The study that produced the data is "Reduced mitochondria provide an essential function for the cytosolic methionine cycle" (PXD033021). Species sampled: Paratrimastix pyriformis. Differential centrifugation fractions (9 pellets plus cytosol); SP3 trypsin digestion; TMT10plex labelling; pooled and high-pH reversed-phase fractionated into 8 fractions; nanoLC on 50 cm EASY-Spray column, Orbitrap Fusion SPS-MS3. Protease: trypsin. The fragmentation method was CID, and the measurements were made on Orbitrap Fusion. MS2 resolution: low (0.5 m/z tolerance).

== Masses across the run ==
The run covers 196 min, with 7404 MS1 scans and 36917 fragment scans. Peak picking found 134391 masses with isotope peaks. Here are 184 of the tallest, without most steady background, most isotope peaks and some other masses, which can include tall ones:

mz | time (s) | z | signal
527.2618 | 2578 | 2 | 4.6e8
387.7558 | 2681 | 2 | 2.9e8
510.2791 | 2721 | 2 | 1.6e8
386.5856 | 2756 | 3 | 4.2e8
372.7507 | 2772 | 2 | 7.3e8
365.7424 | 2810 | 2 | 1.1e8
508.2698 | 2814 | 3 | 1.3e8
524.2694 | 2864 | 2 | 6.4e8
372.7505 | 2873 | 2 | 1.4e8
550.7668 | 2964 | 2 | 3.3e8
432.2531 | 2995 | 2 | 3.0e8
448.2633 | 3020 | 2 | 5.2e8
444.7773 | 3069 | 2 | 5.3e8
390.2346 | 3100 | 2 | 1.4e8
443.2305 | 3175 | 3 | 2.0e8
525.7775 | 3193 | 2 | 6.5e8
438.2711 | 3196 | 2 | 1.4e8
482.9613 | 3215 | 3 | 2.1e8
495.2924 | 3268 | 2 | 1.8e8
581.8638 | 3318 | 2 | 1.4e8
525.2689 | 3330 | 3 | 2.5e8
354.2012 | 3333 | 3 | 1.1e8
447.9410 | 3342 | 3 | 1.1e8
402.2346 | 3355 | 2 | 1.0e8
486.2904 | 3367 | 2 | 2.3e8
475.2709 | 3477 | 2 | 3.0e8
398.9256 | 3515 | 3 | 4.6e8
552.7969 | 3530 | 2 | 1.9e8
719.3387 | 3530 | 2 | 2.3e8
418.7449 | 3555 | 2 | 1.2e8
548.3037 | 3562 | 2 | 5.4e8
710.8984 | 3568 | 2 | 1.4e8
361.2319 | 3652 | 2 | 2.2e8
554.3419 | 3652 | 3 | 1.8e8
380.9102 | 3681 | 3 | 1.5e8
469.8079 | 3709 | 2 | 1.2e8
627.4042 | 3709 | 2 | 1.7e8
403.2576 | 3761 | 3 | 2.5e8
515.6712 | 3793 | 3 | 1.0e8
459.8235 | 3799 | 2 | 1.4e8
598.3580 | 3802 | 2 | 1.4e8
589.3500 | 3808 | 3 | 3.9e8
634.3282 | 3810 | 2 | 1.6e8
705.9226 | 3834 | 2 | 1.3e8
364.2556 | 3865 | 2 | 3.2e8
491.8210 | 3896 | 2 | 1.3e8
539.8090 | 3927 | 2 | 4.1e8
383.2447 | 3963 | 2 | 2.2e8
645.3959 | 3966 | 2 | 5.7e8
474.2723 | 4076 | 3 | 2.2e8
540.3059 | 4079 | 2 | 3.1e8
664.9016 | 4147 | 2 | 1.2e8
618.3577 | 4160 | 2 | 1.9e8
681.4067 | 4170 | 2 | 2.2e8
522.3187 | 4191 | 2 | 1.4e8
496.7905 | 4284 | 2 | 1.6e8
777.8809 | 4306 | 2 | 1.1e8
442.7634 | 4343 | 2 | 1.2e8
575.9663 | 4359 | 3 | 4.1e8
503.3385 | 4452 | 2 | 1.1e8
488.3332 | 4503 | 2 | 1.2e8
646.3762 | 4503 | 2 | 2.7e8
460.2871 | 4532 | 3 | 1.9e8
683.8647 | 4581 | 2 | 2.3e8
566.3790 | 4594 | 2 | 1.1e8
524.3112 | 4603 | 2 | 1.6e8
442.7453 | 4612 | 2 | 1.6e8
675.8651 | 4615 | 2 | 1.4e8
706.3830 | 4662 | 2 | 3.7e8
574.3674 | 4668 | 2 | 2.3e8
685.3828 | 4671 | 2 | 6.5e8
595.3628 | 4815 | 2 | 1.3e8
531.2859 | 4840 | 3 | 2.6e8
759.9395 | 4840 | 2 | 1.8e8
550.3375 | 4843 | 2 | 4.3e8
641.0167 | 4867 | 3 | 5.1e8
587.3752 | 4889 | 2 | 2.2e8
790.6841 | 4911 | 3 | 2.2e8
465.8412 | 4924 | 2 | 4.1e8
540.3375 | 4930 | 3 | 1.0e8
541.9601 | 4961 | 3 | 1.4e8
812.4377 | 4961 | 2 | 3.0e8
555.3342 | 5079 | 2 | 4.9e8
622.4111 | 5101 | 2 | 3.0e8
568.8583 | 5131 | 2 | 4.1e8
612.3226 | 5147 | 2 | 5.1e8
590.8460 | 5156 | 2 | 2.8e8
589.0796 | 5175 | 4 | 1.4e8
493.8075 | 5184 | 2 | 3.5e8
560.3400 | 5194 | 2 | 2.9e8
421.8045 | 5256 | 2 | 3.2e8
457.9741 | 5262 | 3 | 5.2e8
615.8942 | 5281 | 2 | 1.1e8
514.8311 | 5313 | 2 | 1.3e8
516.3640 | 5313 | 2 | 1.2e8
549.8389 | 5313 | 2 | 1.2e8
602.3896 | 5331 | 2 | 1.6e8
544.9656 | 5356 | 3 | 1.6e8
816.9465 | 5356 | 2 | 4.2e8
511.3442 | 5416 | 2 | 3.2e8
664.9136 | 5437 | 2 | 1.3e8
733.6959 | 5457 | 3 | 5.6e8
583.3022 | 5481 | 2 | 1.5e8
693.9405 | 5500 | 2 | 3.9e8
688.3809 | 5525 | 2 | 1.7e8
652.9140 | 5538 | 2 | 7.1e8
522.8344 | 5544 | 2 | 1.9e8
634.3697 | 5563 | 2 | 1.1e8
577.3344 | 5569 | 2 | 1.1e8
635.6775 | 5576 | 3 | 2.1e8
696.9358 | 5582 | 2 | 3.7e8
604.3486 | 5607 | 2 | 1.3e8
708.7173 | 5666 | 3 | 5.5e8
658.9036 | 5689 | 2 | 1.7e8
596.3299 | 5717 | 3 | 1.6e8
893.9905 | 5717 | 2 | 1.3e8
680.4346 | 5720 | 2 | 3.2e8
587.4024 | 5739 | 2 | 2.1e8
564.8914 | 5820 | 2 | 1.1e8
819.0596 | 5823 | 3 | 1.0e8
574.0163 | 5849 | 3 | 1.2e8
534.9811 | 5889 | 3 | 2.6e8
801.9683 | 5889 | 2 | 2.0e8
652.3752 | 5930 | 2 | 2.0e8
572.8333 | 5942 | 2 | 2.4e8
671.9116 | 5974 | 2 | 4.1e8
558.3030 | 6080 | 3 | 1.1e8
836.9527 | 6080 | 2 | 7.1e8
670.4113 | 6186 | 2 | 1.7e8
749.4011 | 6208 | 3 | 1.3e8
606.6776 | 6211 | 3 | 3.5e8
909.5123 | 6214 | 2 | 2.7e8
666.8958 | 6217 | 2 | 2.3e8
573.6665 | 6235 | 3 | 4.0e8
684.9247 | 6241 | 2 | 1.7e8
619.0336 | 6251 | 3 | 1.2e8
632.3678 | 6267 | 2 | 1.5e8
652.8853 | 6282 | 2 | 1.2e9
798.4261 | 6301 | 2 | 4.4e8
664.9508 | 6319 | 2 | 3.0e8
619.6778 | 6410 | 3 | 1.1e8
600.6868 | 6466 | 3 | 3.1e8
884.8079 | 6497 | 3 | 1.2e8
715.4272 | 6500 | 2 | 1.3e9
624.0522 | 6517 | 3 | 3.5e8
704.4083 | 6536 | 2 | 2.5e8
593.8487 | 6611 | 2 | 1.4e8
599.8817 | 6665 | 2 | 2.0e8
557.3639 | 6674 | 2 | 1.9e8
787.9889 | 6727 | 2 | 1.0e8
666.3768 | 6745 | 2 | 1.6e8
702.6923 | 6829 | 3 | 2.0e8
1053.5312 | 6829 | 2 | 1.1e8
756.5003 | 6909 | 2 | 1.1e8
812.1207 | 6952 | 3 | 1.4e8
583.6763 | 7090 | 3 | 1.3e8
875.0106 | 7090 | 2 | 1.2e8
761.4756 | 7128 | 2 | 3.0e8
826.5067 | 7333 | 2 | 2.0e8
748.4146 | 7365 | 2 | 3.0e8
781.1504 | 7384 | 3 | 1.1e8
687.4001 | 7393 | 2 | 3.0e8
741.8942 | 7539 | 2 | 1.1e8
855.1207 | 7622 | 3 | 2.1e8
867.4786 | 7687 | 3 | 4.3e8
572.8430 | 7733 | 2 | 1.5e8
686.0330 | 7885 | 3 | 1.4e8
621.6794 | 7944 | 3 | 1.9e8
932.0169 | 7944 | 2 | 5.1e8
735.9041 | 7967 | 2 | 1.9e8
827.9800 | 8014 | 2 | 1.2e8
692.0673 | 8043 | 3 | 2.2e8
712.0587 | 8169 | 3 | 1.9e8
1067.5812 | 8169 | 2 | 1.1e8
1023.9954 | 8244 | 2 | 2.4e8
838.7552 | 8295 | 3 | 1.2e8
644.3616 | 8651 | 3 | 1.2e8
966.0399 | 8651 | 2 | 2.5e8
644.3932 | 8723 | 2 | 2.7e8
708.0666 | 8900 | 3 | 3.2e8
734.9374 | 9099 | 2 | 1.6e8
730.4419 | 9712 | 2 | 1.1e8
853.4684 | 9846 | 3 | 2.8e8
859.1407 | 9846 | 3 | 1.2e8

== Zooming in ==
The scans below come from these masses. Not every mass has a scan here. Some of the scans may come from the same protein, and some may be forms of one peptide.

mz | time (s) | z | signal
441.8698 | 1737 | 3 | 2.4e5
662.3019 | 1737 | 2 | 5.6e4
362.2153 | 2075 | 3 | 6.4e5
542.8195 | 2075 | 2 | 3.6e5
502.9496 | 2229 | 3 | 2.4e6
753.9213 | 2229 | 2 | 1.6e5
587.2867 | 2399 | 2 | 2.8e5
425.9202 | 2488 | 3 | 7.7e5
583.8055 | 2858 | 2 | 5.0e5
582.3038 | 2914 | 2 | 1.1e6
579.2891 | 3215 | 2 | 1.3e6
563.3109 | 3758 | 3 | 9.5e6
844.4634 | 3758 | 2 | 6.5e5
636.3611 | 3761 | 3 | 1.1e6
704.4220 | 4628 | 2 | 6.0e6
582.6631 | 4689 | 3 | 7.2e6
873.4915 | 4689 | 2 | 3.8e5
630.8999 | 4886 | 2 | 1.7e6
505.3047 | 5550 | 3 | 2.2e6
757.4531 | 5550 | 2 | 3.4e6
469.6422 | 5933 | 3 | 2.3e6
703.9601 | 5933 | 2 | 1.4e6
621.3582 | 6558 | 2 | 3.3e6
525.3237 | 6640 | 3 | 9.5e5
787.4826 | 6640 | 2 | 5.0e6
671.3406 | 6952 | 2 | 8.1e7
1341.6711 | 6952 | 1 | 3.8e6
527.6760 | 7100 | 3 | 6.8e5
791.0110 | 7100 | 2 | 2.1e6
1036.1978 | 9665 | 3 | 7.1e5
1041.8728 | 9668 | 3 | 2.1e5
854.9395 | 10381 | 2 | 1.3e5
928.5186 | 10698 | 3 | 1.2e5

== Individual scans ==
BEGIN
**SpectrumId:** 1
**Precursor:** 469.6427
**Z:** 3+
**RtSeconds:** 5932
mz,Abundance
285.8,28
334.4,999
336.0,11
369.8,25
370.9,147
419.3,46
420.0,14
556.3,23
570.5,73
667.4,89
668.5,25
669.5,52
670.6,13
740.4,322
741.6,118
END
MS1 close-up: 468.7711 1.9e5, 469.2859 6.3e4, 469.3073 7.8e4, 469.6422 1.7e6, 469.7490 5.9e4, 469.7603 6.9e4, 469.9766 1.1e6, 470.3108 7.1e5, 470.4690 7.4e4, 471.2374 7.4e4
Marked peaks: y3 +PPK[+229.1629] (570.5), y3++ (285.8), y4 +P (667.4), y4++ (334.4), y5++ +A (369.8), b4 (556.3), b5 +L (669.5), b6 +A (740.4), b6++ (370.9), b7++ +P (419.3), y4 iso1 (668.5), b5 iso1 (670.6)
Proposed peptide: [+229.1629]-LAAALAPPPK[+229.1629] (0.90)
Source protein: Methionine aminopeptidase 1 (PAPYR_6293, A0ABQ8UGX0)

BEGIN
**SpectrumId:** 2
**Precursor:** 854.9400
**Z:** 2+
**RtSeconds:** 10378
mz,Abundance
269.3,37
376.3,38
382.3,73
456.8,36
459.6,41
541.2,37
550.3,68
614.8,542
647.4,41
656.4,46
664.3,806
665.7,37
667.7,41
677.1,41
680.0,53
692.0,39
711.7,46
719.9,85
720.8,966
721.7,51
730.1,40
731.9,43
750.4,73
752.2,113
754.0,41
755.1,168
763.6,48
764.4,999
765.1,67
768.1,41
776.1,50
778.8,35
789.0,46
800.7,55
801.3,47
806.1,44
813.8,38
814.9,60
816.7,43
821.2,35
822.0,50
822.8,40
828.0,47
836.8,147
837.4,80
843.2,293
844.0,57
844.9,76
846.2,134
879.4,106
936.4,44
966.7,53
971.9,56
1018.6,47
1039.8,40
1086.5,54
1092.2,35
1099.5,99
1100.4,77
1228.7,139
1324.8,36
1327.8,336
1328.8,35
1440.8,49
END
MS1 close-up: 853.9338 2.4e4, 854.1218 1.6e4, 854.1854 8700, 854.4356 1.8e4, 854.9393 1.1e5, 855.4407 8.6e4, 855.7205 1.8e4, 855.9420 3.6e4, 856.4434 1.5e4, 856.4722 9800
Marked peaks: y2 +SY (269.3), y3 +L (382.3), b4 (750.4), b5 +E (879.4), b6 +G (936.4), b7 +Y (1099.5), b8 +E (1228.7), b9 +V (1327.8), b10 +L (1440.8), prec-H2O++ (846.2), b7 iso1 (1100.4), b9 iso1 (1328.8)
Proposed peptide: [+229.1629]-LYMLEGYEVLSY (0.90)
Source protein: Tyrosine specific protein phosphatases domain-containing protein (PAPYR_2723, A0ABQ8UP00)

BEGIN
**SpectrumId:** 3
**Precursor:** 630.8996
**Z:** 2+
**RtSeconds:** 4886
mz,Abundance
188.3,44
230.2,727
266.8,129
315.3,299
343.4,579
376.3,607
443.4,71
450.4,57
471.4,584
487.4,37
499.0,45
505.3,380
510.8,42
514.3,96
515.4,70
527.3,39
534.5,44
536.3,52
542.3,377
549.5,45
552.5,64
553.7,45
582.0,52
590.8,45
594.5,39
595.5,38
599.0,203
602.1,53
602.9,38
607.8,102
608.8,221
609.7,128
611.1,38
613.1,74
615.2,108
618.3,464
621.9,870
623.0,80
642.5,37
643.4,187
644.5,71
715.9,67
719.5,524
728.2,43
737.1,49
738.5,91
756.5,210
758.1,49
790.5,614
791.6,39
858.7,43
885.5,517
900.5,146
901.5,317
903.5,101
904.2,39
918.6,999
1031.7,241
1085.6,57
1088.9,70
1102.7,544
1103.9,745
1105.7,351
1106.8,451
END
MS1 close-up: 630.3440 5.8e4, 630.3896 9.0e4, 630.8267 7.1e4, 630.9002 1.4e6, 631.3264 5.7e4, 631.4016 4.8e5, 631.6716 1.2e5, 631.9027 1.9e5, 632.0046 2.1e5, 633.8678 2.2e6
Marked peaks: y1 +K[+229.1629] (376.3), y2 +E (505.3), y3 +L (618.3), y4 +T (719.5), y5 +A (790.5), y6 +Q (918.6), b1 +[+229.1629]-I (343.4), b2 +Q (471.4), b3 +A (542.3), b4 +T (643.4), b5 +L (756.5), b6 +E (885.5), y2-H2O (487.4), y6-H2O (900.5), b5-H2O (738.5), a1 (315.3), a2 (443.4), a3 (514.3), prec-H2O++ (621.9), b4 iso1 (644.5), y5 iso1 (791.6)
Proposed peptide: [+229.1629]-IQATLEK[+229.1629] (0.99)
Source protein: EGF domain-specific O-linked N-acetylglucosamine transferase (PAPYR_5945, A0ABQ8UJJ5)

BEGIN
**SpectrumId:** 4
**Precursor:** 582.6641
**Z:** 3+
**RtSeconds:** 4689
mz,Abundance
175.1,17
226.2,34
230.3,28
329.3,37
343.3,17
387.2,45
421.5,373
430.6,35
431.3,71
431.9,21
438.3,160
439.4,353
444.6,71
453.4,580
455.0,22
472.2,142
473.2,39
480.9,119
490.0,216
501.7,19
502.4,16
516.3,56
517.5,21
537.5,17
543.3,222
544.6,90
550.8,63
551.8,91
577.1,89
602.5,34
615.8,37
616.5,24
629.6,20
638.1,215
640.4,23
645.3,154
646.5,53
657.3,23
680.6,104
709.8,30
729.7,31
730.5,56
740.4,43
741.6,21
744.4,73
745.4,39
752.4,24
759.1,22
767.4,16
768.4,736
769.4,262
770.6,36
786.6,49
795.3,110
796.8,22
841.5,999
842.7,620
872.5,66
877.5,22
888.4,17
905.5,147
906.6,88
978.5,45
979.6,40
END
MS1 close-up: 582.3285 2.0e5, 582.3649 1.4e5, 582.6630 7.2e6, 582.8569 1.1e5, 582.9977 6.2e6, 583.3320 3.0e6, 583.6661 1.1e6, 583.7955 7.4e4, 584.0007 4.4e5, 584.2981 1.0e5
Marked peaks: y1 +R (175.1), y3 +VI (387.2), y4 +E (516.3), y5 +E (645.3), y6 +V (744.4), y7 +P (841.5), y7++ (421.5), y8 +H (978.5), y8++ (490.0), y10++ +PQ (602.5), y11++ +A (638.1), b1 +[+229.1629]-L (343.3), b2 +E (472.2), b3 +A (543.3), b4 +P (640.4), b5 +Q (768.4), b6 +H (905.5), b6++ (453.4), b8++ +PV (551.8), b9++ +E (615.8), b10++ +E (680.6), b12++ +VI (786.6), y8-H2O++ (480.9), a5 (740.4), b2 iso1 (473.2), y4 iso1 (517.5), y5 iso1 (646.5), y6 iso1 (745.4), b5 iso1 (769.4), y7 iso1 (842.7), b6 iso1 (906.6)
Proposed peptide: [+229.1629]-LEAPQHPVEEVIR (0.99)
Source protein: Tyrosine specific protein phosphatases domain-containing protein (PAPYR_2723, A0ABQ8UP00)

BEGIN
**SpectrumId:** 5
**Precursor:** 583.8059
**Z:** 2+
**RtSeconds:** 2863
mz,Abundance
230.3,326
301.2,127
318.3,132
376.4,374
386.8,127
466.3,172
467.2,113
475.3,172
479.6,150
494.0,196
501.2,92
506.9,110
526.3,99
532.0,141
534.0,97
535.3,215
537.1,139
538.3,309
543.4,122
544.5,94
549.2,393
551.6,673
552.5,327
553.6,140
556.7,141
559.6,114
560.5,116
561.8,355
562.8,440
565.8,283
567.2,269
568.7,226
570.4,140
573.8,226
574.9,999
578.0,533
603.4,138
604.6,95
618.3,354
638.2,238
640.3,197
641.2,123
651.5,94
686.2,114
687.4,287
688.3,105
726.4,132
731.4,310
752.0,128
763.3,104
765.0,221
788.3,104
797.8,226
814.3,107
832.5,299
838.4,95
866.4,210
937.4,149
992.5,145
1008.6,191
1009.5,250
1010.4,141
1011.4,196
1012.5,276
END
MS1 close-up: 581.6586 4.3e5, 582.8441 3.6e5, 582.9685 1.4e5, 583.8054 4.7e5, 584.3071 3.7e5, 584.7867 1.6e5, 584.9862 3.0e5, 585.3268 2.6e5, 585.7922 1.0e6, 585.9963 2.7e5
Marked peaks: y4 (549.2), y7 +TSE (866.4), b1 +[+229.1629]-A (301.2), b4 +TSE (618.3), b5 +L (731.4), b6 +T (832.5), b7 +C[+57.0215] (992.5), prec-H2O++ (574.9)
Proposed peptide: [+229.1629]-ATSELTC[+57.0215]R (0.85)
Source protein: EGF domain-specific O-linked N-acetylglucosamine transferase (PAPYR_5945, A0ABQ8UJJ5)

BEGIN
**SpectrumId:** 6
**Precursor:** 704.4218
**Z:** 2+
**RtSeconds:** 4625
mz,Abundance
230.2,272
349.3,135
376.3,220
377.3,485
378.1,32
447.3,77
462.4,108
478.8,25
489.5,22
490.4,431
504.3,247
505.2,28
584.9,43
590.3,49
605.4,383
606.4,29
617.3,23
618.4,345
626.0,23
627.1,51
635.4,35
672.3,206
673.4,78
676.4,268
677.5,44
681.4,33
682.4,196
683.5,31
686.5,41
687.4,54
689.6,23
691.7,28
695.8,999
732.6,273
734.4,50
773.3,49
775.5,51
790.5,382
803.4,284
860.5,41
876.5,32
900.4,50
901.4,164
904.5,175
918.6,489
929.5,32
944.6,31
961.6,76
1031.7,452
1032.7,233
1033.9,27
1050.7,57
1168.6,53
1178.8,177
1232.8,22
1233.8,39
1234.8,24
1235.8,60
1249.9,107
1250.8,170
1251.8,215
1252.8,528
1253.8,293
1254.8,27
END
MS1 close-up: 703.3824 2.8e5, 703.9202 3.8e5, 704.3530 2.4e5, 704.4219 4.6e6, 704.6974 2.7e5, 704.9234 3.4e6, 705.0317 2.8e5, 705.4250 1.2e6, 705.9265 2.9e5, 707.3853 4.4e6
Marked peaks: y1 +K[+229.1629] (376.3), y2 +A (447.3), y3 +G (504.3), y4 +T (605.4), y5 +A (676.4), y6 +N (790.5), y7 +Q (918.6), y8 +I (1031.7), b1 +[+229.1629]-F (377.3), b2 +I (490.4), b3 +Q (618.4), b4 +N (732.6), b5 +A (803.4), b6 +T (904.5), b7 +G (961.6), y7-NH3 (901.4), b7-NH3 (944.6), a1 (349.3), a2 (462.4), a3 (590.3), a5 (775.5), a6 (876.5), prec-H2O++ (695.8), b1 iso1 (378.1), y3 iso1 (505.2), y4 iso1 (606.4), y5 iso1 (677.5), y8 iso1 (1032.7)
Proposed peptide: [+229.1629]-FIQNATGAK[+229.1629] (0.99)
Source protein: dynamin GTPase (PAPYR_3413, A0ABQ8UNK2)

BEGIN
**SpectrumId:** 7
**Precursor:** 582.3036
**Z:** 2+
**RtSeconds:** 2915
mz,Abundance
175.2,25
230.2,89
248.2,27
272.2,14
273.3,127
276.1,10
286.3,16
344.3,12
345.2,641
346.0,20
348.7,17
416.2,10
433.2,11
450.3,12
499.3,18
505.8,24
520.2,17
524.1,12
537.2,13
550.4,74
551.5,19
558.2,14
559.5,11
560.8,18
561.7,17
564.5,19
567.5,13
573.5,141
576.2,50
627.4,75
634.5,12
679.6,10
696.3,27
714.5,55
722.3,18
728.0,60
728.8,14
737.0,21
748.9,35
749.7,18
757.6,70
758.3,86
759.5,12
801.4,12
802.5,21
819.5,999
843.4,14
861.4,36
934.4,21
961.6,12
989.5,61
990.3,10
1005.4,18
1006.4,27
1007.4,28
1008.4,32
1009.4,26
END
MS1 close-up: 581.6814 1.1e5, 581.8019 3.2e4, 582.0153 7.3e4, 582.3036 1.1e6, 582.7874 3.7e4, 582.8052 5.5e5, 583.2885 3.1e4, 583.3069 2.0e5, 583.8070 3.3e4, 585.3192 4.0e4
Marked peaks: y1 +R (175.2), y7 (819.5), b1 +[+229.1629]-D (345.2), b4 +PGQ (627.4), b5 +S (714.5), b6 +F (861.4), b7 +Q (989.5), y7-NH3 (802.5), b5-H2O (696.3), prec-H2O++ (573.5), b7 iso1 (990.3)
Proposed peptide: [+229.1629]-DPGQSFQR (0.99)
Source protein: WWE domain-containing protein (PAPYR_2623, A0ABQ8UWL8)

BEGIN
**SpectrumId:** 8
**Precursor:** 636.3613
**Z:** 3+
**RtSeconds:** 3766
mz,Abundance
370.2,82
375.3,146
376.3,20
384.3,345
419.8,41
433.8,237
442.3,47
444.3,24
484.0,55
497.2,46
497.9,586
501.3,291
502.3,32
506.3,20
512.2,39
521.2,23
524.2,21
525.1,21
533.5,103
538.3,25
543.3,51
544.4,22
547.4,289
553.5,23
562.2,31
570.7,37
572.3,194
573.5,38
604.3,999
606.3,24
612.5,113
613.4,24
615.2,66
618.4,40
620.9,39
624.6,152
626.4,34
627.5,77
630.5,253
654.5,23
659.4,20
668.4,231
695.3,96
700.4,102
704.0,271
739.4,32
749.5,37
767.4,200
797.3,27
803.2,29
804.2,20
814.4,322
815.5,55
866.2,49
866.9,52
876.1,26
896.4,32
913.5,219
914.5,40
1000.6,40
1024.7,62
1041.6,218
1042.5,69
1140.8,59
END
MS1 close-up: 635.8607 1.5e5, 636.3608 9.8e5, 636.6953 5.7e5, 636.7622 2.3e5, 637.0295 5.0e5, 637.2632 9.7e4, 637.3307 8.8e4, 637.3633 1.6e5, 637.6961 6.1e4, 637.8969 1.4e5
Marked peaks: y4 (501.3), y5 +A (572.3), y6 +Q (700.4), y7 +N (814.4), y8 +V (913.5), y9 +Q (1041.6), b2 +[+229.1629]-LT (444.3), b3 +V (543.3), b5 +SH (767.4), b5++ (384.3), b6++ +V (433.8), b7++ +Q (497.9), b8++ +V (547.4), b9++ +N (604.3), b10++ +Q (668.4), b11++ +A (704.0), b5-H2O (749.5), y4 iso1 (502.3), b3 iso1 (544.4), y5 iso1 (573.5), y7 iso1 (815.5), y8 iso1 (914.5), y9 iso1 (1042.5)
Proposed peptide: [+229.1629]-LTVSHVQVNQAPTQR (0.99)
Source protein: 60S ribosomal protein L17 (PAPYR_9560, A0ABQ8UDM6)

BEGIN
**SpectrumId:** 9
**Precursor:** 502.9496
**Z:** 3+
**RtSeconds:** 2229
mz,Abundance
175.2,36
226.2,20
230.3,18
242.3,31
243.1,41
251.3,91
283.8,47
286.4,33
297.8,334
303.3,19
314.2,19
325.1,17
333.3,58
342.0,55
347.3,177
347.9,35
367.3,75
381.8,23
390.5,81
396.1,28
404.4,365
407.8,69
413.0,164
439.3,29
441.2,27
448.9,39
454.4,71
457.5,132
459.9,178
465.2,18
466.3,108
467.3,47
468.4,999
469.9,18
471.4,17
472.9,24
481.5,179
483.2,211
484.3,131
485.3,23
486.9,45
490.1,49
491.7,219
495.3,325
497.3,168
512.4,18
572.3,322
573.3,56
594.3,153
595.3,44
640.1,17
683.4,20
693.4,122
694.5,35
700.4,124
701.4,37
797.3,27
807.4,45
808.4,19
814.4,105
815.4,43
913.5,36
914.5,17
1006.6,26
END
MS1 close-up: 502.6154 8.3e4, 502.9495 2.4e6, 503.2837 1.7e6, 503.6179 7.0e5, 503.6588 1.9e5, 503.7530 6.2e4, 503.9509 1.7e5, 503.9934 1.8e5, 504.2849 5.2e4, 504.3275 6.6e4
Compared with scan 8, this peptide measures about 400.24 Da lighter. Shared peaks include that scan's y5, y6, y7 and y8. Shifted by that mass, divided by the ion's charge: that scan's b5 to 367.3 (b1 here), b7++ to 297.8 (b3++ here), b8++ to 347.3 (b4++ here), b9++ to 404.4 (b5++ here), b10++ to 468.4 (b6++ here).
Marked peaks: y1 +R (175.2), y4++ +PTQ (251.3), y5 +A (572.3), y6 +Q (700.4), y7 +N (814.4), y7++ (407.8), y8 +V (913.5), y8++ (457.5), b1 +[+229.1629]-H (367.3), b2 +V (466.3), b3 +Q (594.3), b3++ (297.8), b4 +V (693.4), b4++ (347.3), b5 +N (807.4), b5++ (404.4), b6++ +Q (468.4), b7 +A (1006.6), y4-H2O (483.2), y6-NH3 (683.4), prec-H2O+++ (497.3), y5 iso1 (573.3), b3 iso1 (595.3), b4 iso1 (694.5), y6 iso1 (701.4), b5 iso1 (808.4), y7 iso1 (815.4), y8 iso1 (914.5)
Proposed peptide: [+229.1629]-HVQVNQAPTQR (0.99)
Source protein: 60S ribosomal protein L17 (PAPYR_9560, A0ABQ8UDM6)

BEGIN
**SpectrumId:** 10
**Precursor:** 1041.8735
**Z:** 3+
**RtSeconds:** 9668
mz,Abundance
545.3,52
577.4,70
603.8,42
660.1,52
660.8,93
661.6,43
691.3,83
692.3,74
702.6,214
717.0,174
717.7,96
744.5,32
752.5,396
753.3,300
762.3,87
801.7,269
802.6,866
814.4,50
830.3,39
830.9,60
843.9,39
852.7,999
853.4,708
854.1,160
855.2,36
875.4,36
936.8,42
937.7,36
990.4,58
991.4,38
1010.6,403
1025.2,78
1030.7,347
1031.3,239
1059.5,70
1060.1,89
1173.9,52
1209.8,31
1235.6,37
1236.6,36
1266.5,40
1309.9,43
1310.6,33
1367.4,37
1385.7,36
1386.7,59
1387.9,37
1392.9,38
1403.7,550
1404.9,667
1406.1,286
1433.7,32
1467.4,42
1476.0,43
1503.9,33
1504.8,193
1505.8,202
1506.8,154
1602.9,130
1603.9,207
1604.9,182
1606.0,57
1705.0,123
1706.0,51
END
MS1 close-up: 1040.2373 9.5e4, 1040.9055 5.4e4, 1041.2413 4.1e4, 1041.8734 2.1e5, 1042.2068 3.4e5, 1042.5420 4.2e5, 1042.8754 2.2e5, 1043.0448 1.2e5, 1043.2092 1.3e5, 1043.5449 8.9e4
Marked peaks: y5 (577.4), y6 +N (691.3), y7 +A (762.3), y8 +L (875.4), y9 +D (990.4), b10++ (717.0), b11 +A (1503.9), b12 +V (1602.9), b13++ +T (852.7), y7-H2O (744.5), y23-H2O++ (1235.6), y9 iso1 (991.4)
Proposed peptide: [+229.1629]-YIENPSC[+57.0215]IILAVTPANM[+15.9949]DLANSDSLR at M+1 (0.40); or [+229.1629]-YIEN[+0.9840]PSC[+57.0215]IILAVTPANM[+15.9949]DLANSDSLR (0.35); or [+229.1629]-YIENPSC[+57.0215]IILAVTPAN[+0.9840]M[+15.9949]DLANSDSLR (0.10)
Deamidation and a 13C precursor both add about 1 Da.
Source protein: dynamin GTPase (PAPYR_3413, A0ABQ8UNK2)

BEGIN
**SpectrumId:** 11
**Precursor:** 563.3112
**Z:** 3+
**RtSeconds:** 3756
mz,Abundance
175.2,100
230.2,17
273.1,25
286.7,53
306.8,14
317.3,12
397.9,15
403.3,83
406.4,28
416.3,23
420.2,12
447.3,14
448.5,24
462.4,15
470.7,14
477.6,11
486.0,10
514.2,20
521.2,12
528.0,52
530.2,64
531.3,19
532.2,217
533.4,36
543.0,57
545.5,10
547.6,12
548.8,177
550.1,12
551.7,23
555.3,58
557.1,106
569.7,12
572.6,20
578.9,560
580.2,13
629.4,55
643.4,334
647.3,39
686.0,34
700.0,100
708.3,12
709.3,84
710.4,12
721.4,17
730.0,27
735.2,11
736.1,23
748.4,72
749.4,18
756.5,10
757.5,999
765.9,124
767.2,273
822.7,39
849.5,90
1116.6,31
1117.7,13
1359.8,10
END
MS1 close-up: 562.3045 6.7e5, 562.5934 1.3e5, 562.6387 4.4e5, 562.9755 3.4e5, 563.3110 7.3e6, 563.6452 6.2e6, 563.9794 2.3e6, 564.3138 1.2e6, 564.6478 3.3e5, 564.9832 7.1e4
Marked peaks: y1 +R (175.2), y3 +ID (403.3), y4 +E (532.2), y5 +D (647.3), y6 +T (748.4), y7 +T (849.5), y10 +PGI (1116.6), b1 +[+229.1629]-S (317.3), b2 +V (416.3), b3 +R (572.6), b3++ (286.7), b9++ (578.9), b10++ +E (643.4), b11++ +I (700.0), b12++ +D (757.5), y2-NH3 (273.1), y5-H2O (629.4), b3-NH3 (555.3), y4 iso1 (533.4), y6 iso1 (749.4), y10 iso1 (1117.7)
Proposed peptide: [+229.1629]-SVRPGITTDEIDR (0.99)
Source protein: Methionine aminopeptidase 1 (PAPYR_6293, A0ABQ8UGX0)

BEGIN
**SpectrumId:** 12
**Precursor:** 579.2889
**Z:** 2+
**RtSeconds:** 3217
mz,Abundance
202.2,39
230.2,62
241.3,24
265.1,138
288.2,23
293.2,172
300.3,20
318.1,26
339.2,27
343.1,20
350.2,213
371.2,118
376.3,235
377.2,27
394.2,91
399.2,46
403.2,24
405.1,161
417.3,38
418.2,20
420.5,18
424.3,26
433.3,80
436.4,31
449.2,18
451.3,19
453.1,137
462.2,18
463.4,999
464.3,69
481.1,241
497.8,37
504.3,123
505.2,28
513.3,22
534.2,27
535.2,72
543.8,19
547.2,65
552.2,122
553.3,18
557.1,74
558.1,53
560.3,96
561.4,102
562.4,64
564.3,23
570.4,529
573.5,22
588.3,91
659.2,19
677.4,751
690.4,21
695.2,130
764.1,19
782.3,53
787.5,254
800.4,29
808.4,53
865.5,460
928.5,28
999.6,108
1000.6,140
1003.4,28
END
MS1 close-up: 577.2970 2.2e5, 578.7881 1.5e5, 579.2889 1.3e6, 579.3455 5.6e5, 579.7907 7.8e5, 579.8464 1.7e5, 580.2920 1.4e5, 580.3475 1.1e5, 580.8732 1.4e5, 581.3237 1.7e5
Marked peaks: y1 +K[+229.1629] (376.3), y2 +S (463.4), y4 +VD (677.4), y5 +M (808.4), y6 +G (865.5), y6++ (433.3), y7++ +E (497.8), b2 +YE (293.2), b3 +G (350.2), b4 +M (481.1), b6 +VD (695.2), b7 +S (782.3), y3-H2O (560.3), y3-NH3 (561.4), a2 (265.1), a5 (552.2), prec-H2O++ (570.4), y1 iso1 (377.2), y2 iso1 (464.3)
Proposed peptide: YEGMVDSK[+229.1629] (0.99)
Source protein: 60S ribosomal protein L17 (PAPYR_9560, A0ABQ8UDM6)

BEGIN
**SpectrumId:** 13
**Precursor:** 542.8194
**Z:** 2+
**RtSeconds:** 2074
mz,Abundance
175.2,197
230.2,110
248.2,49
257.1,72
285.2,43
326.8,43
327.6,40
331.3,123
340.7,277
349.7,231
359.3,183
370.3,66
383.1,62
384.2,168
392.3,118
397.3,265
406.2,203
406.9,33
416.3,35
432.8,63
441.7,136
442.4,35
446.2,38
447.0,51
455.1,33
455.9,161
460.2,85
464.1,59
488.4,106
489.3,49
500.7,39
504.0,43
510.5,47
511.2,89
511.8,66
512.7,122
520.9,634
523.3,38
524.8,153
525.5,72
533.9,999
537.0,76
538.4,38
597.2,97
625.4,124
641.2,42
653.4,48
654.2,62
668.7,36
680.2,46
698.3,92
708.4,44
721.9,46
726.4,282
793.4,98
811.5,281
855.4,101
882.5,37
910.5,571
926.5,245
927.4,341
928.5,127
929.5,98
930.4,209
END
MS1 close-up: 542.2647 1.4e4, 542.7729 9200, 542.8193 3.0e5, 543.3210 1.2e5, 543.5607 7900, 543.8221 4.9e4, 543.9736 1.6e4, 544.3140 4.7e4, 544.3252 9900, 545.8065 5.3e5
Marked peaks: y1 +R (175.2), y4 +TLV (488.4), y5 +H (625.4), y6 +T (726.4), b1 +[+229.1629]-E (359.3), b2 +T (460.2), b3 +H (597.2), b4 +T (698.3), b5 +L (811.5), b6 +V (910.5), b6++ (455.9), y3-NH3 (370.3), y6-H2O (708.4), b2-H2O (442.4), b5-H2O (793.4), a1 (331.3), a6 (882.5), prec-H2O++ (533.9)
Proposed peptide: [+229.1629]-ETHTLVR (0.99)
Source protein: Protein-S-isoprenylcysteine O-methyltransferase (PAPYR_3838, A0ABQ8ULQ5)

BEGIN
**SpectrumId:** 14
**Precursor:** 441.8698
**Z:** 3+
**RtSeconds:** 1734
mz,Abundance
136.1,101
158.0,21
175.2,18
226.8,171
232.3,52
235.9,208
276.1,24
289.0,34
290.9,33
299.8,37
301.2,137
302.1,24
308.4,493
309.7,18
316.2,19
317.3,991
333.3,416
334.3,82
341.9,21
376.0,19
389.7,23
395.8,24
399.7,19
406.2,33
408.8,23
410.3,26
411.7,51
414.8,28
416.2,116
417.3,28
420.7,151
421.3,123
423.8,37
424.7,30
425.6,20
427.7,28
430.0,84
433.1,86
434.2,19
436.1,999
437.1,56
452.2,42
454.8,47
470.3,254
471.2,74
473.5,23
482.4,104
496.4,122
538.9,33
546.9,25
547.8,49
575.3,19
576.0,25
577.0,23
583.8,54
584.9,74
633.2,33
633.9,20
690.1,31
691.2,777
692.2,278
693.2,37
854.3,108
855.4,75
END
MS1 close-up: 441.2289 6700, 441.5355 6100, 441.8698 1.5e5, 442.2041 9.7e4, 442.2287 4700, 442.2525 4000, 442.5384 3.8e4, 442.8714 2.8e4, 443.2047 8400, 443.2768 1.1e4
Marked peaks: y3 +TGR (333.3), y4 +H (470.3), y4++ (235.9), y5 +Y (633.2), y5++ (317.3), y7++ +C[+57.0215]D (454.8), b2 +[+229.1629]-GE (416.2), b4 +C[+57.0215]D (691.2), b5 +Y (854.3), b5++ (427.7), b6++ +H (496.4), b7++ +T (546.9), y4-H2O++ (226.8), prec-H2O+++ (436.1), Y immonium (136.1), b2 iso1 (417.3), y4 iso1 (471.2), b4 iso1 (692.2), b5 iso1 (855.4)
Proposed peptide: [+229.1629]-GEC[+57.0215]DYHTGR (0.99)
Source protein: Tyrosine specific protein phosphatases domain-containing protein (PAPYR_2723, A0ABQ8UP00)

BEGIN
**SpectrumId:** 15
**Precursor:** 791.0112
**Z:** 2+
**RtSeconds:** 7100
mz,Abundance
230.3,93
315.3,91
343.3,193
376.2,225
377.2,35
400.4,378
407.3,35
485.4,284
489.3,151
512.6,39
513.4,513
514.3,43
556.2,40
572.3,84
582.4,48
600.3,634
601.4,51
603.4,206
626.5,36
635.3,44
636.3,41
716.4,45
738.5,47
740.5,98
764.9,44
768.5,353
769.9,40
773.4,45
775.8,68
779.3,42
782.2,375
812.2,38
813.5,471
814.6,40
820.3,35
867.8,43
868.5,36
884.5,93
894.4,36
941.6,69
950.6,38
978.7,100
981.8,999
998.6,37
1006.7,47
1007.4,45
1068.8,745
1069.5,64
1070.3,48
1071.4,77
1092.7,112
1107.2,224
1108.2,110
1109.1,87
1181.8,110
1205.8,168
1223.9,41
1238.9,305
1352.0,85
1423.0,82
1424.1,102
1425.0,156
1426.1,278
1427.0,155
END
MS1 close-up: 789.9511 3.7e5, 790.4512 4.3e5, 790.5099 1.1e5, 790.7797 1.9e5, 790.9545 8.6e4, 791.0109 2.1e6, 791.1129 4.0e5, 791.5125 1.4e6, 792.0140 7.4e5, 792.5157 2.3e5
Marked peaks: y1 +K[+229.1629] (376.2), y2 +L (489.3), y3 +N (603.4), y4 +I (716.4), y5 +P (813.5), y5++ (407.3), y6 +A (884.5), y7 +P (981.8), y8 +S (1068.8), y9 +I (1181.8), y10 +G (1238.9), b1 +[+229.1629]-L (343.3), b2 +G (400.4), b3 +I (513.4), b4 +S (600.3), b6 +PA (768.5), b8 +PI (978.7), b9 +N (1092.7), b10 +L (1205.8), b4-H2O (582.4), a1 (315.3), a3 (485.4), a4 (572.3), a6 (740.5), a8 (950.6), prec-H2O++ (782.2), y1 iso1 (377.2), b3 iso1 (514.3), b4 iso1 (601.4), y5 iso1 (814.6)
Proposed peptide: [+229.1629]-LGISPAPINLK[+229.1629] (0.99)
Source protein: dynamin GTPase (PAPYR_3413, A0ABQ8UNK2)

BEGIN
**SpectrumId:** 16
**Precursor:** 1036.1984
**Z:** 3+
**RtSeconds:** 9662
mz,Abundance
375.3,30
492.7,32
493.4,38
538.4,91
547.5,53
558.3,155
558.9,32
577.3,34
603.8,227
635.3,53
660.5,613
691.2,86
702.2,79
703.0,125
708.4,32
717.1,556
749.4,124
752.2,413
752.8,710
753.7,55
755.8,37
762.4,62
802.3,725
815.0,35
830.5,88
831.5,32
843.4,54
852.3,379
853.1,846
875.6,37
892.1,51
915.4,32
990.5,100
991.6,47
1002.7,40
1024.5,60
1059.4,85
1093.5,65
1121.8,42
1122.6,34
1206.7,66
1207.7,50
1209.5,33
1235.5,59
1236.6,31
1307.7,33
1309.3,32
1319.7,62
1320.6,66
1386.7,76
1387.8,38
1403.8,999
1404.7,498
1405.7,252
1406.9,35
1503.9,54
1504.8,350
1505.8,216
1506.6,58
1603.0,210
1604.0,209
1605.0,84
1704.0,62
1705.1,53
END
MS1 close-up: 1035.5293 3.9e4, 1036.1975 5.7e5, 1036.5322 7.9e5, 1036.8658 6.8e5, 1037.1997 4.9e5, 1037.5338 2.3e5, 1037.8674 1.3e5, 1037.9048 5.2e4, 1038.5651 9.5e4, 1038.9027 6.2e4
Marked peaks: y3 +SLR (375.3), y5 +SD (577.3), y6 +N (691.2), y7 +A (762.4), y8 +L (875.6), y9 +D (990.5), y11 +NM (1235.5), y13 +PA (1403.8), y14 +T (1504.8), y14++ (752.8), y15++ +V (802.3), b3 +[+229.1629]-YIE (635.3), b4 +N (749.4), b7 +PSC[+57.0215] (1093.5), b8 +I (1206.7), b8++ (603.8), b9 +I (1319.7), b9++ (660.5), b10++ +L (717.1), b11 +A (1503.9), b12 +V (1603.0), b13 +T (1704.0), b13++ (852.3), b17++ (1059.4), b22++ (1309.3), y13-NH3 (1386.7), b14-H2O++ (892.1), y9 iso1 (991.6), b8 iso1 (1207.7), y13-NH3 iso1 (1387.8), y13 iso1 (1404.7), y14 iso1 (1505.8), b12 iso1 (1604.0), b13 iso1 (1705.1)
Proposed peptide: [+229.1629]-YIENPSC[+57.0215]IILAVTPANMDLANSDSLR (0.99)
Source protein: dynamin GTPase (PAPYR_3413, A0ABQ8UNK2)

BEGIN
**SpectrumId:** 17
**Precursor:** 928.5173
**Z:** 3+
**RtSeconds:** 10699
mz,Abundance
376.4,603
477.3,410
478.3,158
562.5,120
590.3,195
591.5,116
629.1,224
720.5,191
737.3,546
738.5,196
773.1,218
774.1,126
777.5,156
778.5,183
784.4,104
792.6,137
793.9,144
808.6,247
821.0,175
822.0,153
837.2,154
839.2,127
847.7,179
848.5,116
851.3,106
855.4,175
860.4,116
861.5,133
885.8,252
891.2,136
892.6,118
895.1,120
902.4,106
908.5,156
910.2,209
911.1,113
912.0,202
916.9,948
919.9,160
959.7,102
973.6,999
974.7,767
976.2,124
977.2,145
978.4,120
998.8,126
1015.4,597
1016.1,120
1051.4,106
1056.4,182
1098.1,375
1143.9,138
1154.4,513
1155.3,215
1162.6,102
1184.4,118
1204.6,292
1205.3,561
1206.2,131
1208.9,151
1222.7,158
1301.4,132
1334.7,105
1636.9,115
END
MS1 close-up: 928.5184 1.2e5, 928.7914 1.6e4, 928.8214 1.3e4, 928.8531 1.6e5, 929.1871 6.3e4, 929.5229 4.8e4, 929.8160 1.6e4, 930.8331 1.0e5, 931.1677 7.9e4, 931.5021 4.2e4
Marked peaks: y1 +K[+229.1629] (376.4), y2 +T (477.3), y3 +L (590.3), y4 +F (737.3), y5 +A (808.6), b6 (860.4), b7 +L (973.6), b13++ (777.5), b14++ +S (821.0), b20++ (1154.4), b21++ +T (1204.6), y4-NH3 (720.5), y6-NH3 (892.6), b18-H2O++ (1015.4), y19++ or b19++ (1098.1), y2 iso1 (478.3), y4 iso1 (738.5), b7 iso1 (974.7)
Proposed peptide: [+229.1629]-DPFAISLPNALNASFSTAFLTK[+229.1629] (0.99)
Source protein: very-long-chain (3R)-3-hydroxyacyl-CoA dehydratase (PAPYR_2435, A0ABQ8UVI1)

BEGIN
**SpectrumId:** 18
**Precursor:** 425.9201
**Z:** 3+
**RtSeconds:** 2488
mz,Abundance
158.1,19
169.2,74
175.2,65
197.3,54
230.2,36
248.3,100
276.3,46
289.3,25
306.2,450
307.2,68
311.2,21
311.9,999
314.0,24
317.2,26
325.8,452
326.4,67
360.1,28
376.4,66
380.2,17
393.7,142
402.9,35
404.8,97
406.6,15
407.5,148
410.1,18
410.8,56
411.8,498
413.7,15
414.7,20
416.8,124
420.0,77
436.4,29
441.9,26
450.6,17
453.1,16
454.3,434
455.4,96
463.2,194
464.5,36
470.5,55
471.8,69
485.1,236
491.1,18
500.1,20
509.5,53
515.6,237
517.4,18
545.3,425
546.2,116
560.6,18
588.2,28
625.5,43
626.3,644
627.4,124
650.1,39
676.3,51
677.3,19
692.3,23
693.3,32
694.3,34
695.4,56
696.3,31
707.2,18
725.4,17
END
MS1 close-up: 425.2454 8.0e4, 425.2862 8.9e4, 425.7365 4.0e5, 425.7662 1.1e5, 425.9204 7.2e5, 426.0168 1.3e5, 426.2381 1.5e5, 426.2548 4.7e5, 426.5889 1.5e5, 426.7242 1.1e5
Marked peaks: y1 +K[+229.1629] (376.4), y2 +S (463.2), y3 +Y (626.3), y5++ +PV (411.8), b1 +[+229.1629]-S (317.2), b2 +H (454.3), b4++ +PV (325.8), b5++ +Y (407.5), a1 (289.3), b2 iso1 (455.4), y3 iso1 (627.4)
Proposed peptide: [+229.1629]-SHPVYSK[+229.1629] (0.99)
Source protein: dynamin GTPase (PAPYR_3413, A0ABQ8UNK2)

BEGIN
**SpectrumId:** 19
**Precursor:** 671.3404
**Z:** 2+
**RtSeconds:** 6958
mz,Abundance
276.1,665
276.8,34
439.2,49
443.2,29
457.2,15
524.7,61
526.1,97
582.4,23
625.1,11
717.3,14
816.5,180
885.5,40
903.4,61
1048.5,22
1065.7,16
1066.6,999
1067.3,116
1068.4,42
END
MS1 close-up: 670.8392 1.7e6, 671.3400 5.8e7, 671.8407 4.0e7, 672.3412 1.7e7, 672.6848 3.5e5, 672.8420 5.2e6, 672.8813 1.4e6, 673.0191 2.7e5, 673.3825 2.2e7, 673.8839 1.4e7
Marked peaks: y2 +PC[+57.0215] (276.1), y4 +SY (526.1), b2 +[+229.1629]-IN (457.2), b4 +PY (717.3), b5 +V (816.5), b6 +S (903.4), b7 +Y (1066.6), b7-H2O (1048.5)
Proposed peptide: [+229.1629]-INPYVSYPC[+57.0215] (0.99)
Source protein: 60S ribosomal protein L17 (PAPYR_9560, A0ABQ8UDM6)

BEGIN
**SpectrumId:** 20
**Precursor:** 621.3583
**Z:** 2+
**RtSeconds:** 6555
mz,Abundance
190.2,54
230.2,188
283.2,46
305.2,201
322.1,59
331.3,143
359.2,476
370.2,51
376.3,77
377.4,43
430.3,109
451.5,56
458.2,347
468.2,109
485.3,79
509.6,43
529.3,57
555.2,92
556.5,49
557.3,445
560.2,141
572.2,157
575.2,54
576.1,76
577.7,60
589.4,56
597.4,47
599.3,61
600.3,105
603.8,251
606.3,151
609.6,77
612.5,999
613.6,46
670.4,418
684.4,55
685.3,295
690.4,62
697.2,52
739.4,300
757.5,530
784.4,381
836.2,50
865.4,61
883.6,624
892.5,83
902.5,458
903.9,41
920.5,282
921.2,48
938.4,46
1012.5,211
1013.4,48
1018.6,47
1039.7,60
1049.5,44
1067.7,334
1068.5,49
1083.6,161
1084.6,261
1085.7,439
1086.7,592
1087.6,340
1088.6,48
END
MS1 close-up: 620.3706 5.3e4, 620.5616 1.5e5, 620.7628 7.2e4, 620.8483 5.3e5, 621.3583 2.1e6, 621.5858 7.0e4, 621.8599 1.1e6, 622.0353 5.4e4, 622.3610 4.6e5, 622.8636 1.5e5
Marked peaks: y2 +FR (322.1), y3 +Y (485.3), y4 +S (572.2), y5 +L (685.3), y6 +V (784.4), y7 +V (883.6), b1 +[+229.1629]-E (359.2), b2 +V (458.2), b3 +V (557.3), b4 +L (670.4), b5 +S (757.5), b6 +Y (920.5), b7 +F (1067.7), y2-NH3 (305.2), y3-NH3 (468.2), y4-NH3 (555.2), y7-H2O (865.4), b5-H2O (739.4), b6-H2O (902.5), a1 (331.3), a2 (430.3), a3 (529.3), a6 (892.5), a7 (1039.7), prec-H2O++ (612.5), b7 iso1 (1068.5)
Proposed peptide: [+229.1629]-EVVLSYFR (0.99)
Source protein: dynamin GTPase (PAPYR_3413, A0ABQ8UNK2)

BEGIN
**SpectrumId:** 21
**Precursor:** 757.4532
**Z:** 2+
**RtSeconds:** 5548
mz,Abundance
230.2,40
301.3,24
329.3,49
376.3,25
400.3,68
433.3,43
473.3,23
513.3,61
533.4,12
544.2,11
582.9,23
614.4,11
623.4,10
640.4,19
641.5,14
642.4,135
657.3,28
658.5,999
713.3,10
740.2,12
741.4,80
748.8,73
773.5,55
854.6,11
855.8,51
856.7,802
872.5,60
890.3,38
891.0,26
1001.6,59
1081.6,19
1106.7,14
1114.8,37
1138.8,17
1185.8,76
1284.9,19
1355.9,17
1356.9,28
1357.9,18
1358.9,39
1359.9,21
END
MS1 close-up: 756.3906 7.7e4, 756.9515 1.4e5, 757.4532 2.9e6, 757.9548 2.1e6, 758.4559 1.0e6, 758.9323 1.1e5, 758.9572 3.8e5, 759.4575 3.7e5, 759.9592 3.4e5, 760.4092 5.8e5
Marked peaks: y1 +K[+229.1629] (376.3), y2 +G (433.3), y4 +PQ (658.5), y5 +D (773.5), y6 +V (872.5), y7 +E (1001.6), y8 +L (1114.8), y9 +A (1185.8), b1 +[+229.1629]-V (329.3), b2 +A (400.3), b3 +L (513.3), b4 +E (642.4), b5 +V (741.4), b6 +D (856.7), b8 +PQ (1081.6), b9 +G (1138.8), y4-H2O (640.4), a1 (301.3)
Proposed peptide: [+229.1629]-VALEVDPQGK[+229.1629] (0.99)
Source protein: dynamin GTPase (PAPYR_3413, A0ABQ8UNK2)

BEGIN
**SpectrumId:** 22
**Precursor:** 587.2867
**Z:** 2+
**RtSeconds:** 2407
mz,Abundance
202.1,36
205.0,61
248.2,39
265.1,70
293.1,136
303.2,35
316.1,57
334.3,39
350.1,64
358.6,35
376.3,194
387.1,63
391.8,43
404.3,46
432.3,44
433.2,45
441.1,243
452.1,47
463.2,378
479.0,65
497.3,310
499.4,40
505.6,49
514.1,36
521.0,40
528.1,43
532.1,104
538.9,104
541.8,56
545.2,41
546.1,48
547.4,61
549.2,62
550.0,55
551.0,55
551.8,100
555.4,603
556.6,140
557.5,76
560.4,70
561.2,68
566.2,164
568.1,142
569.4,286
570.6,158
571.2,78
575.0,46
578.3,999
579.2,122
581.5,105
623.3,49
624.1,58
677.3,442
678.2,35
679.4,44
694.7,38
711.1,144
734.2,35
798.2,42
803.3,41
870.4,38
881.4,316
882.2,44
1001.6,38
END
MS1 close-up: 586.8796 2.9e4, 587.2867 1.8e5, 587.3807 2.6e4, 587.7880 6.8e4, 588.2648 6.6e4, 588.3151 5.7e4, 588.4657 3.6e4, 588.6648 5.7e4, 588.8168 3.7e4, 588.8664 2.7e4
Against scan 12, this peptide measures about 16.00 Da heavier. The peaks in common include scan 12's b2, b3, y1, y2 and y4. Moved by the same mass, divided by the ion's charge: that scan's b4 to 497.3, b6 to 711.1, b7 to 798.2, y6 to 881.4, y6++ to 441.1.
Marked peaks: y1 +K[+229.1629] (376.3), y2 +S (463.2), y4 +VD (677.3), y6 +GM[+15.9949] (881.4), y6++ (441.1), b2 +YE (293.1), b3 +G (350.1), b4 +M[+15.9949] (497.3), b6 +VD (711.1), b7 +S (798.2), y3-H2O (560.4), b4-H2O (479.0), a2 (265.1), y4 iso1 (678.2)
Proposed peptide: YEGM[+15.9949]VDSK[+229.1629] (0.99)
Source protein: 60S ribosomal protein L17 (PAPYR_9560, A0ABQ8UDM6)

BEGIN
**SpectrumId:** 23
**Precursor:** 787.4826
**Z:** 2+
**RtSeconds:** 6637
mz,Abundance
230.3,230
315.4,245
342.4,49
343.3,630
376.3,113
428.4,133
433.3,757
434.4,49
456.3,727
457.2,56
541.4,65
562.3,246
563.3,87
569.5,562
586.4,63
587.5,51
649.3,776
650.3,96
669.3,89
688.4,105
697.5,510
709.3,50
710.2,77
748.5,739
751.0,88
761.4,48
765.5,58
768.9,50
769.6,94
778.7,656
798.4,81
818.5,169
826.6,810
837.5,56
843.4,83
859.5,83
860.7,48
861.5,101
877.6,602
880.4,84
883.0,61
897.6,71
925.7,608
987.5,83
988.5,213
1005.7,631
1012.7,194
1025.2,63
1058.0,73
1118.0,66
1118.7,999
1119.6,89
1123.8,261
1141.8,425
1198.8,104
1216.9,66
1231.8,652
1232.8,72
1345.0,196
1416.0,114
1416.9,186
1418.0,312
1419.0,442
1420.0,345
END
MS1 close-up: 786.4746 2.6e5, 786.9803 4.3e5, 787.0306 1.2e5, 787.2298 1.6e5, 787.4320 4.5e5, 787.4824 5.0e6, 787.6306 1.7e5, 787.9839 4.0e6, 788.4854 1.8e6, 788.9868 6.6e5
Marked peaks: y1 +K[+229.1629] (376.3), y2 +G (433.3), y3 +E (562.3), y4 +S (649.3), y5 +V (748.5), y6 +E (877.6), y7 +Q (1005.7), y8 +L (1118.7), y9 +I (1231.8), b1 +[+229.1629]-L (343.3), b2 +I (456.3), b3 +L (569.5), b4 +Q (697.5), b5 +E (826.6), b6 +V (925.7), b7 +S (1012.7), b8 +E (1141.8), b9 +G (1198.8), y6-H2O (859.5), y7-NH3 (988.5), b8-H2O (1123.8), a1 (315.4), a2 (428.4), a3 (541.4), a6 (897.6), prec-H2O++ (778.7), y2 iso1 (434.4), b2 iso1 (457.2), y3 iso1 (563.3), y4 iso1 (650.3), y6-H2O iso1 (860.7), y8 iso1 (1119.6), y9 iso1 (1232.8)
Proposed peptide: [+229.1629]-LILQEVSEGK[+229.1629] (0.99)
Source protein: dynamin GTPase (PAPYR_3413, A0ABQ8UNK2)

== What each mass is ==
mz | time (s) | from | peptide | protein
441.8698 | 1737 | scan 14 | [+229.1629]-GEC[+57.0215]DYHTGR | Tyrosine specific protein phosphatases domain-containing protein (A0ABQ8UP00)
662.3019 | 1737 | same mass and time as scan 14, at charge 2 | [+229.1629]-GEC[+57.0215]DYHTGR | Tyrosine specific protein phosphatases domain-containing protein (A0ABQ8UP00)
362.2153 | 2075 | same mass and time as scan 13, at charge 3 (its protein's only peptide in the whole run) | [+229.1629]-ETHTLVR | Protein-S-isoprenylcysteine O-methyltransferase (A0ABQ8ULQ5) (rests on one peptide)
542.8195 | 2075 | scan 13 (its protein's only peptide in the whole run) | [+229.1629]-ETHTLVR | Protein-S-isoprenylcysteine O-methyltransferase (A0ABQ8ULQ5) (rests on one peptide)
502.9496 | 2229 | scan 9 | [+229.1629]-HVQVNQAPTQR | 60S ribosomal protein L17 (A0ABQ8UDM6)
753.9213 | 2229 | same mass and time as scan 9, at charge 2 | [+229.1629]-HVQVNQAPTQR | 60S ribosomal protein L17 (A0ABQ8UDM6)
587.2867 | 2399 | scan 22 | YEGM[+15.9949]VDSK[+229.1629] | 60S ribosomal protein L17 (A0ABQ8UDM6)
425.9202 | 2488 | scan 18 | [+229.1629]-SHPVYSK[+229.1629] | dynamin GTPase (A0ABQ8UNK2)
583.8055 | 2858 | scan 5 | [+229.1629]-ATSELTC[+57.0215]R | EGF domain-specific O-linked N-acetylglucosamine transferase (A0ABQ8UJJ5)
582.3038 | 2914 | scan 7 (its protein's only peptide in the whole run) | [+229.1629]-DPGQSFQR | WWE domain-containing protein (A0ABQ8UWL8) (rests on one peptide)
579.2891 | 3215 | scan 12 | YEGMVDSK[+229.1629] | 60S ribosomal protein L17 (A0ABQ8UDM6)
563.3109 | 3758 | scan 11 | [+229.1629]-SVRPGITTDEIDR | Methionine aminopeptidase 1 (A0ABQ8UGX0)
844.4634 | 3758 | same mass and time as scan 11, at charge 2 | [+229.1629]-SVRPGITTDEIDR | Methionine aminopeptidase 1 (A0ABQ8UGX0)
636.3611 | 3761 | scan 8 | [+229.1629]-LTVSHVQVNQAPTQR | 60S ribosomal protein L17 (A0ABQ8UDM6)
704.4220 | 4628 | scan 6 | [+229.1629]-FIQNATGAK[+229.1629] | dynamin GTPase (A0ABQ8UNK2)
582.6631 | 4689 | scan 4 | [+229.1629]-LEAPQHPVEEVIR | Tyrosine specific protein phosphatases domain-containing protein (A0ABQ8UP00)
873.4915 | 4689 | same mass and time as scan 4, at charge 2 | [+229.1629]-LEAPQHPVEEVIR | Tyrosine specific protein phosphatases domain-containing protein (A0ABQ8UP00)
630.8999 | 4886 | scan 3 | [+229.1629]-IQATLEK[+229.1629] | EGF domain-specific O-linked N-acetylglucosamine transferase (A0ABQ8UJJ5)
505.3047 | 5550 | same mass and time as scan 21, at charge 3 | [+229.1629]-VALEVDPQGK[+229.1629] | dynamin GTPase (A0ABQ8UNK2)
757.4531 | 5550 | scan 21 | [+229.1629]-VALEVDPQGK[+229.1629] | dynamin GTPase (A0ABQ8UNK2)
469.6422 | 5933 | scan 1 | [+229.1629]-LAAALAPPPK[+229.1629] | Methionine aminopeptidase 1 (A0ABQ8UGX0)
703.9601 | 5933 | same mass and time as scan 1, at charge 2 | [+229.1629]-LAAALAPPPK[+229.1629] | Methionine aminopeptidase 1 (A0ABQ8UGX0)
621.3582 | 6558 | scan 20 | [+229.1629]-EVVLSYFR | dynamin GTPase (A0ABQ8UNK2)
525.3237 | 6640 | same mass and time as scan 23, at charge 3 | [+229.1629]-LILQEVSEGK[+229.1629] | dynamin GTPase (A0ABQ8UNK2)
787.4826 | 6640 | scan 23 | [+229.1629]-LILQEVSEGK[+229.1629] | dynamin GTPase (A0ABQ8UNK2)
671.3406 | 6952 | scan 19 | [+229.1629]-INPYVSYPC[+57.0215] | 60S ribosomal protein L17 (A0ABQ8UDM6)
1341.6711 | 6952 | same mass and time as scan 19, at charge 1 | [+229.1629]-INPYVSYPC[+57.0215] | 60S ribosomal protein L17 (A0ABQ8UDM6)
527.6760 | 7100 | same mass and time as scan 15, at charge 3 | [+229.1629]-LGISPAPINLK[+229.1629] | dynamin GTPase (A0ABQ8UNK2)
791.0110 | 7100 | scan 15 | [+229.1629]-LGISPAPINLK[+229.1629] | dynamin GTPase (A0ABQ8UNK2)
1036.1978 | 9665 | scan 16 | [+229.1629]-YIENPSC[+57.0215]IILAVTPANMDLANSDSLR | dynamin GTPase (A0ABQ8UNK2)
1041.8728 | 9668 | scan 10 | [+229.1629]-YIENPSC[+57.0215]IILAVTPANM[+15.9949]DLANSDSLR at M+1 (uncertain) | dynamin GTPase (A0ABQ8UNK2)
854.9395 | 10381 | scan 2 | [+229.1629]-LYMLEGYEVLSY | Tyrosine specific protein phosphatases domain-containing protein (A0ABQ8UP00)
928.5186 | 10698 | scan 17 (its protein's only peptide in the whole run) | [+229.1629]-DPFAISLPNALNASFSTAFLTK[+229.1629] | very-long-chain (3R)-3-hydroxyacyl-CoA dehydratase (A0ABQ8UVI1) (rests on one peptide)

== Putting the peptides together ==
- Scans 1 and 11: 2 peptides of Methionine aminopeptidase 1 (PAPYR_6293, A0ABQ8UGX0). These scans cover residues 152-164 and 373-382 of its 400 residues.
- Scans 2, 4 and 14: 3 peptides of Tyrosine specific protein phosphatases domain-containing protein (PAPYR_2723, A0ABQ8UP00). These scans cover residues 56-64, 69-80 and 132-144 of its 171 residues.
- Scans 3 and 5: 2 peptides of EGF domain-specific O-linked N-acetylglucosamine transferase (PAPYR_5945, A0ABQ8UJJ5). These scans cover residues 104-111 and 564-570 of its 572 residues.
- Scans 6, 10, 15, 16, 18, 20, 21 and 23: 7 peptides of dynamin GTPase (PAPYR_3413, A0ABQ8UNK2). These scans cover residues 178-188, 228-263, 324-330, 489-497, 747-754 and 823-832 of its 834 residues.
- Scans 8, 9, 12, 19 and 22: 4 peptides of 60S ribosomal protein L17 (PAPYR_9560, A0ABQ8UDM6). These scans cover residues 12-19, 118-132 and 142-150 of its 170 residues.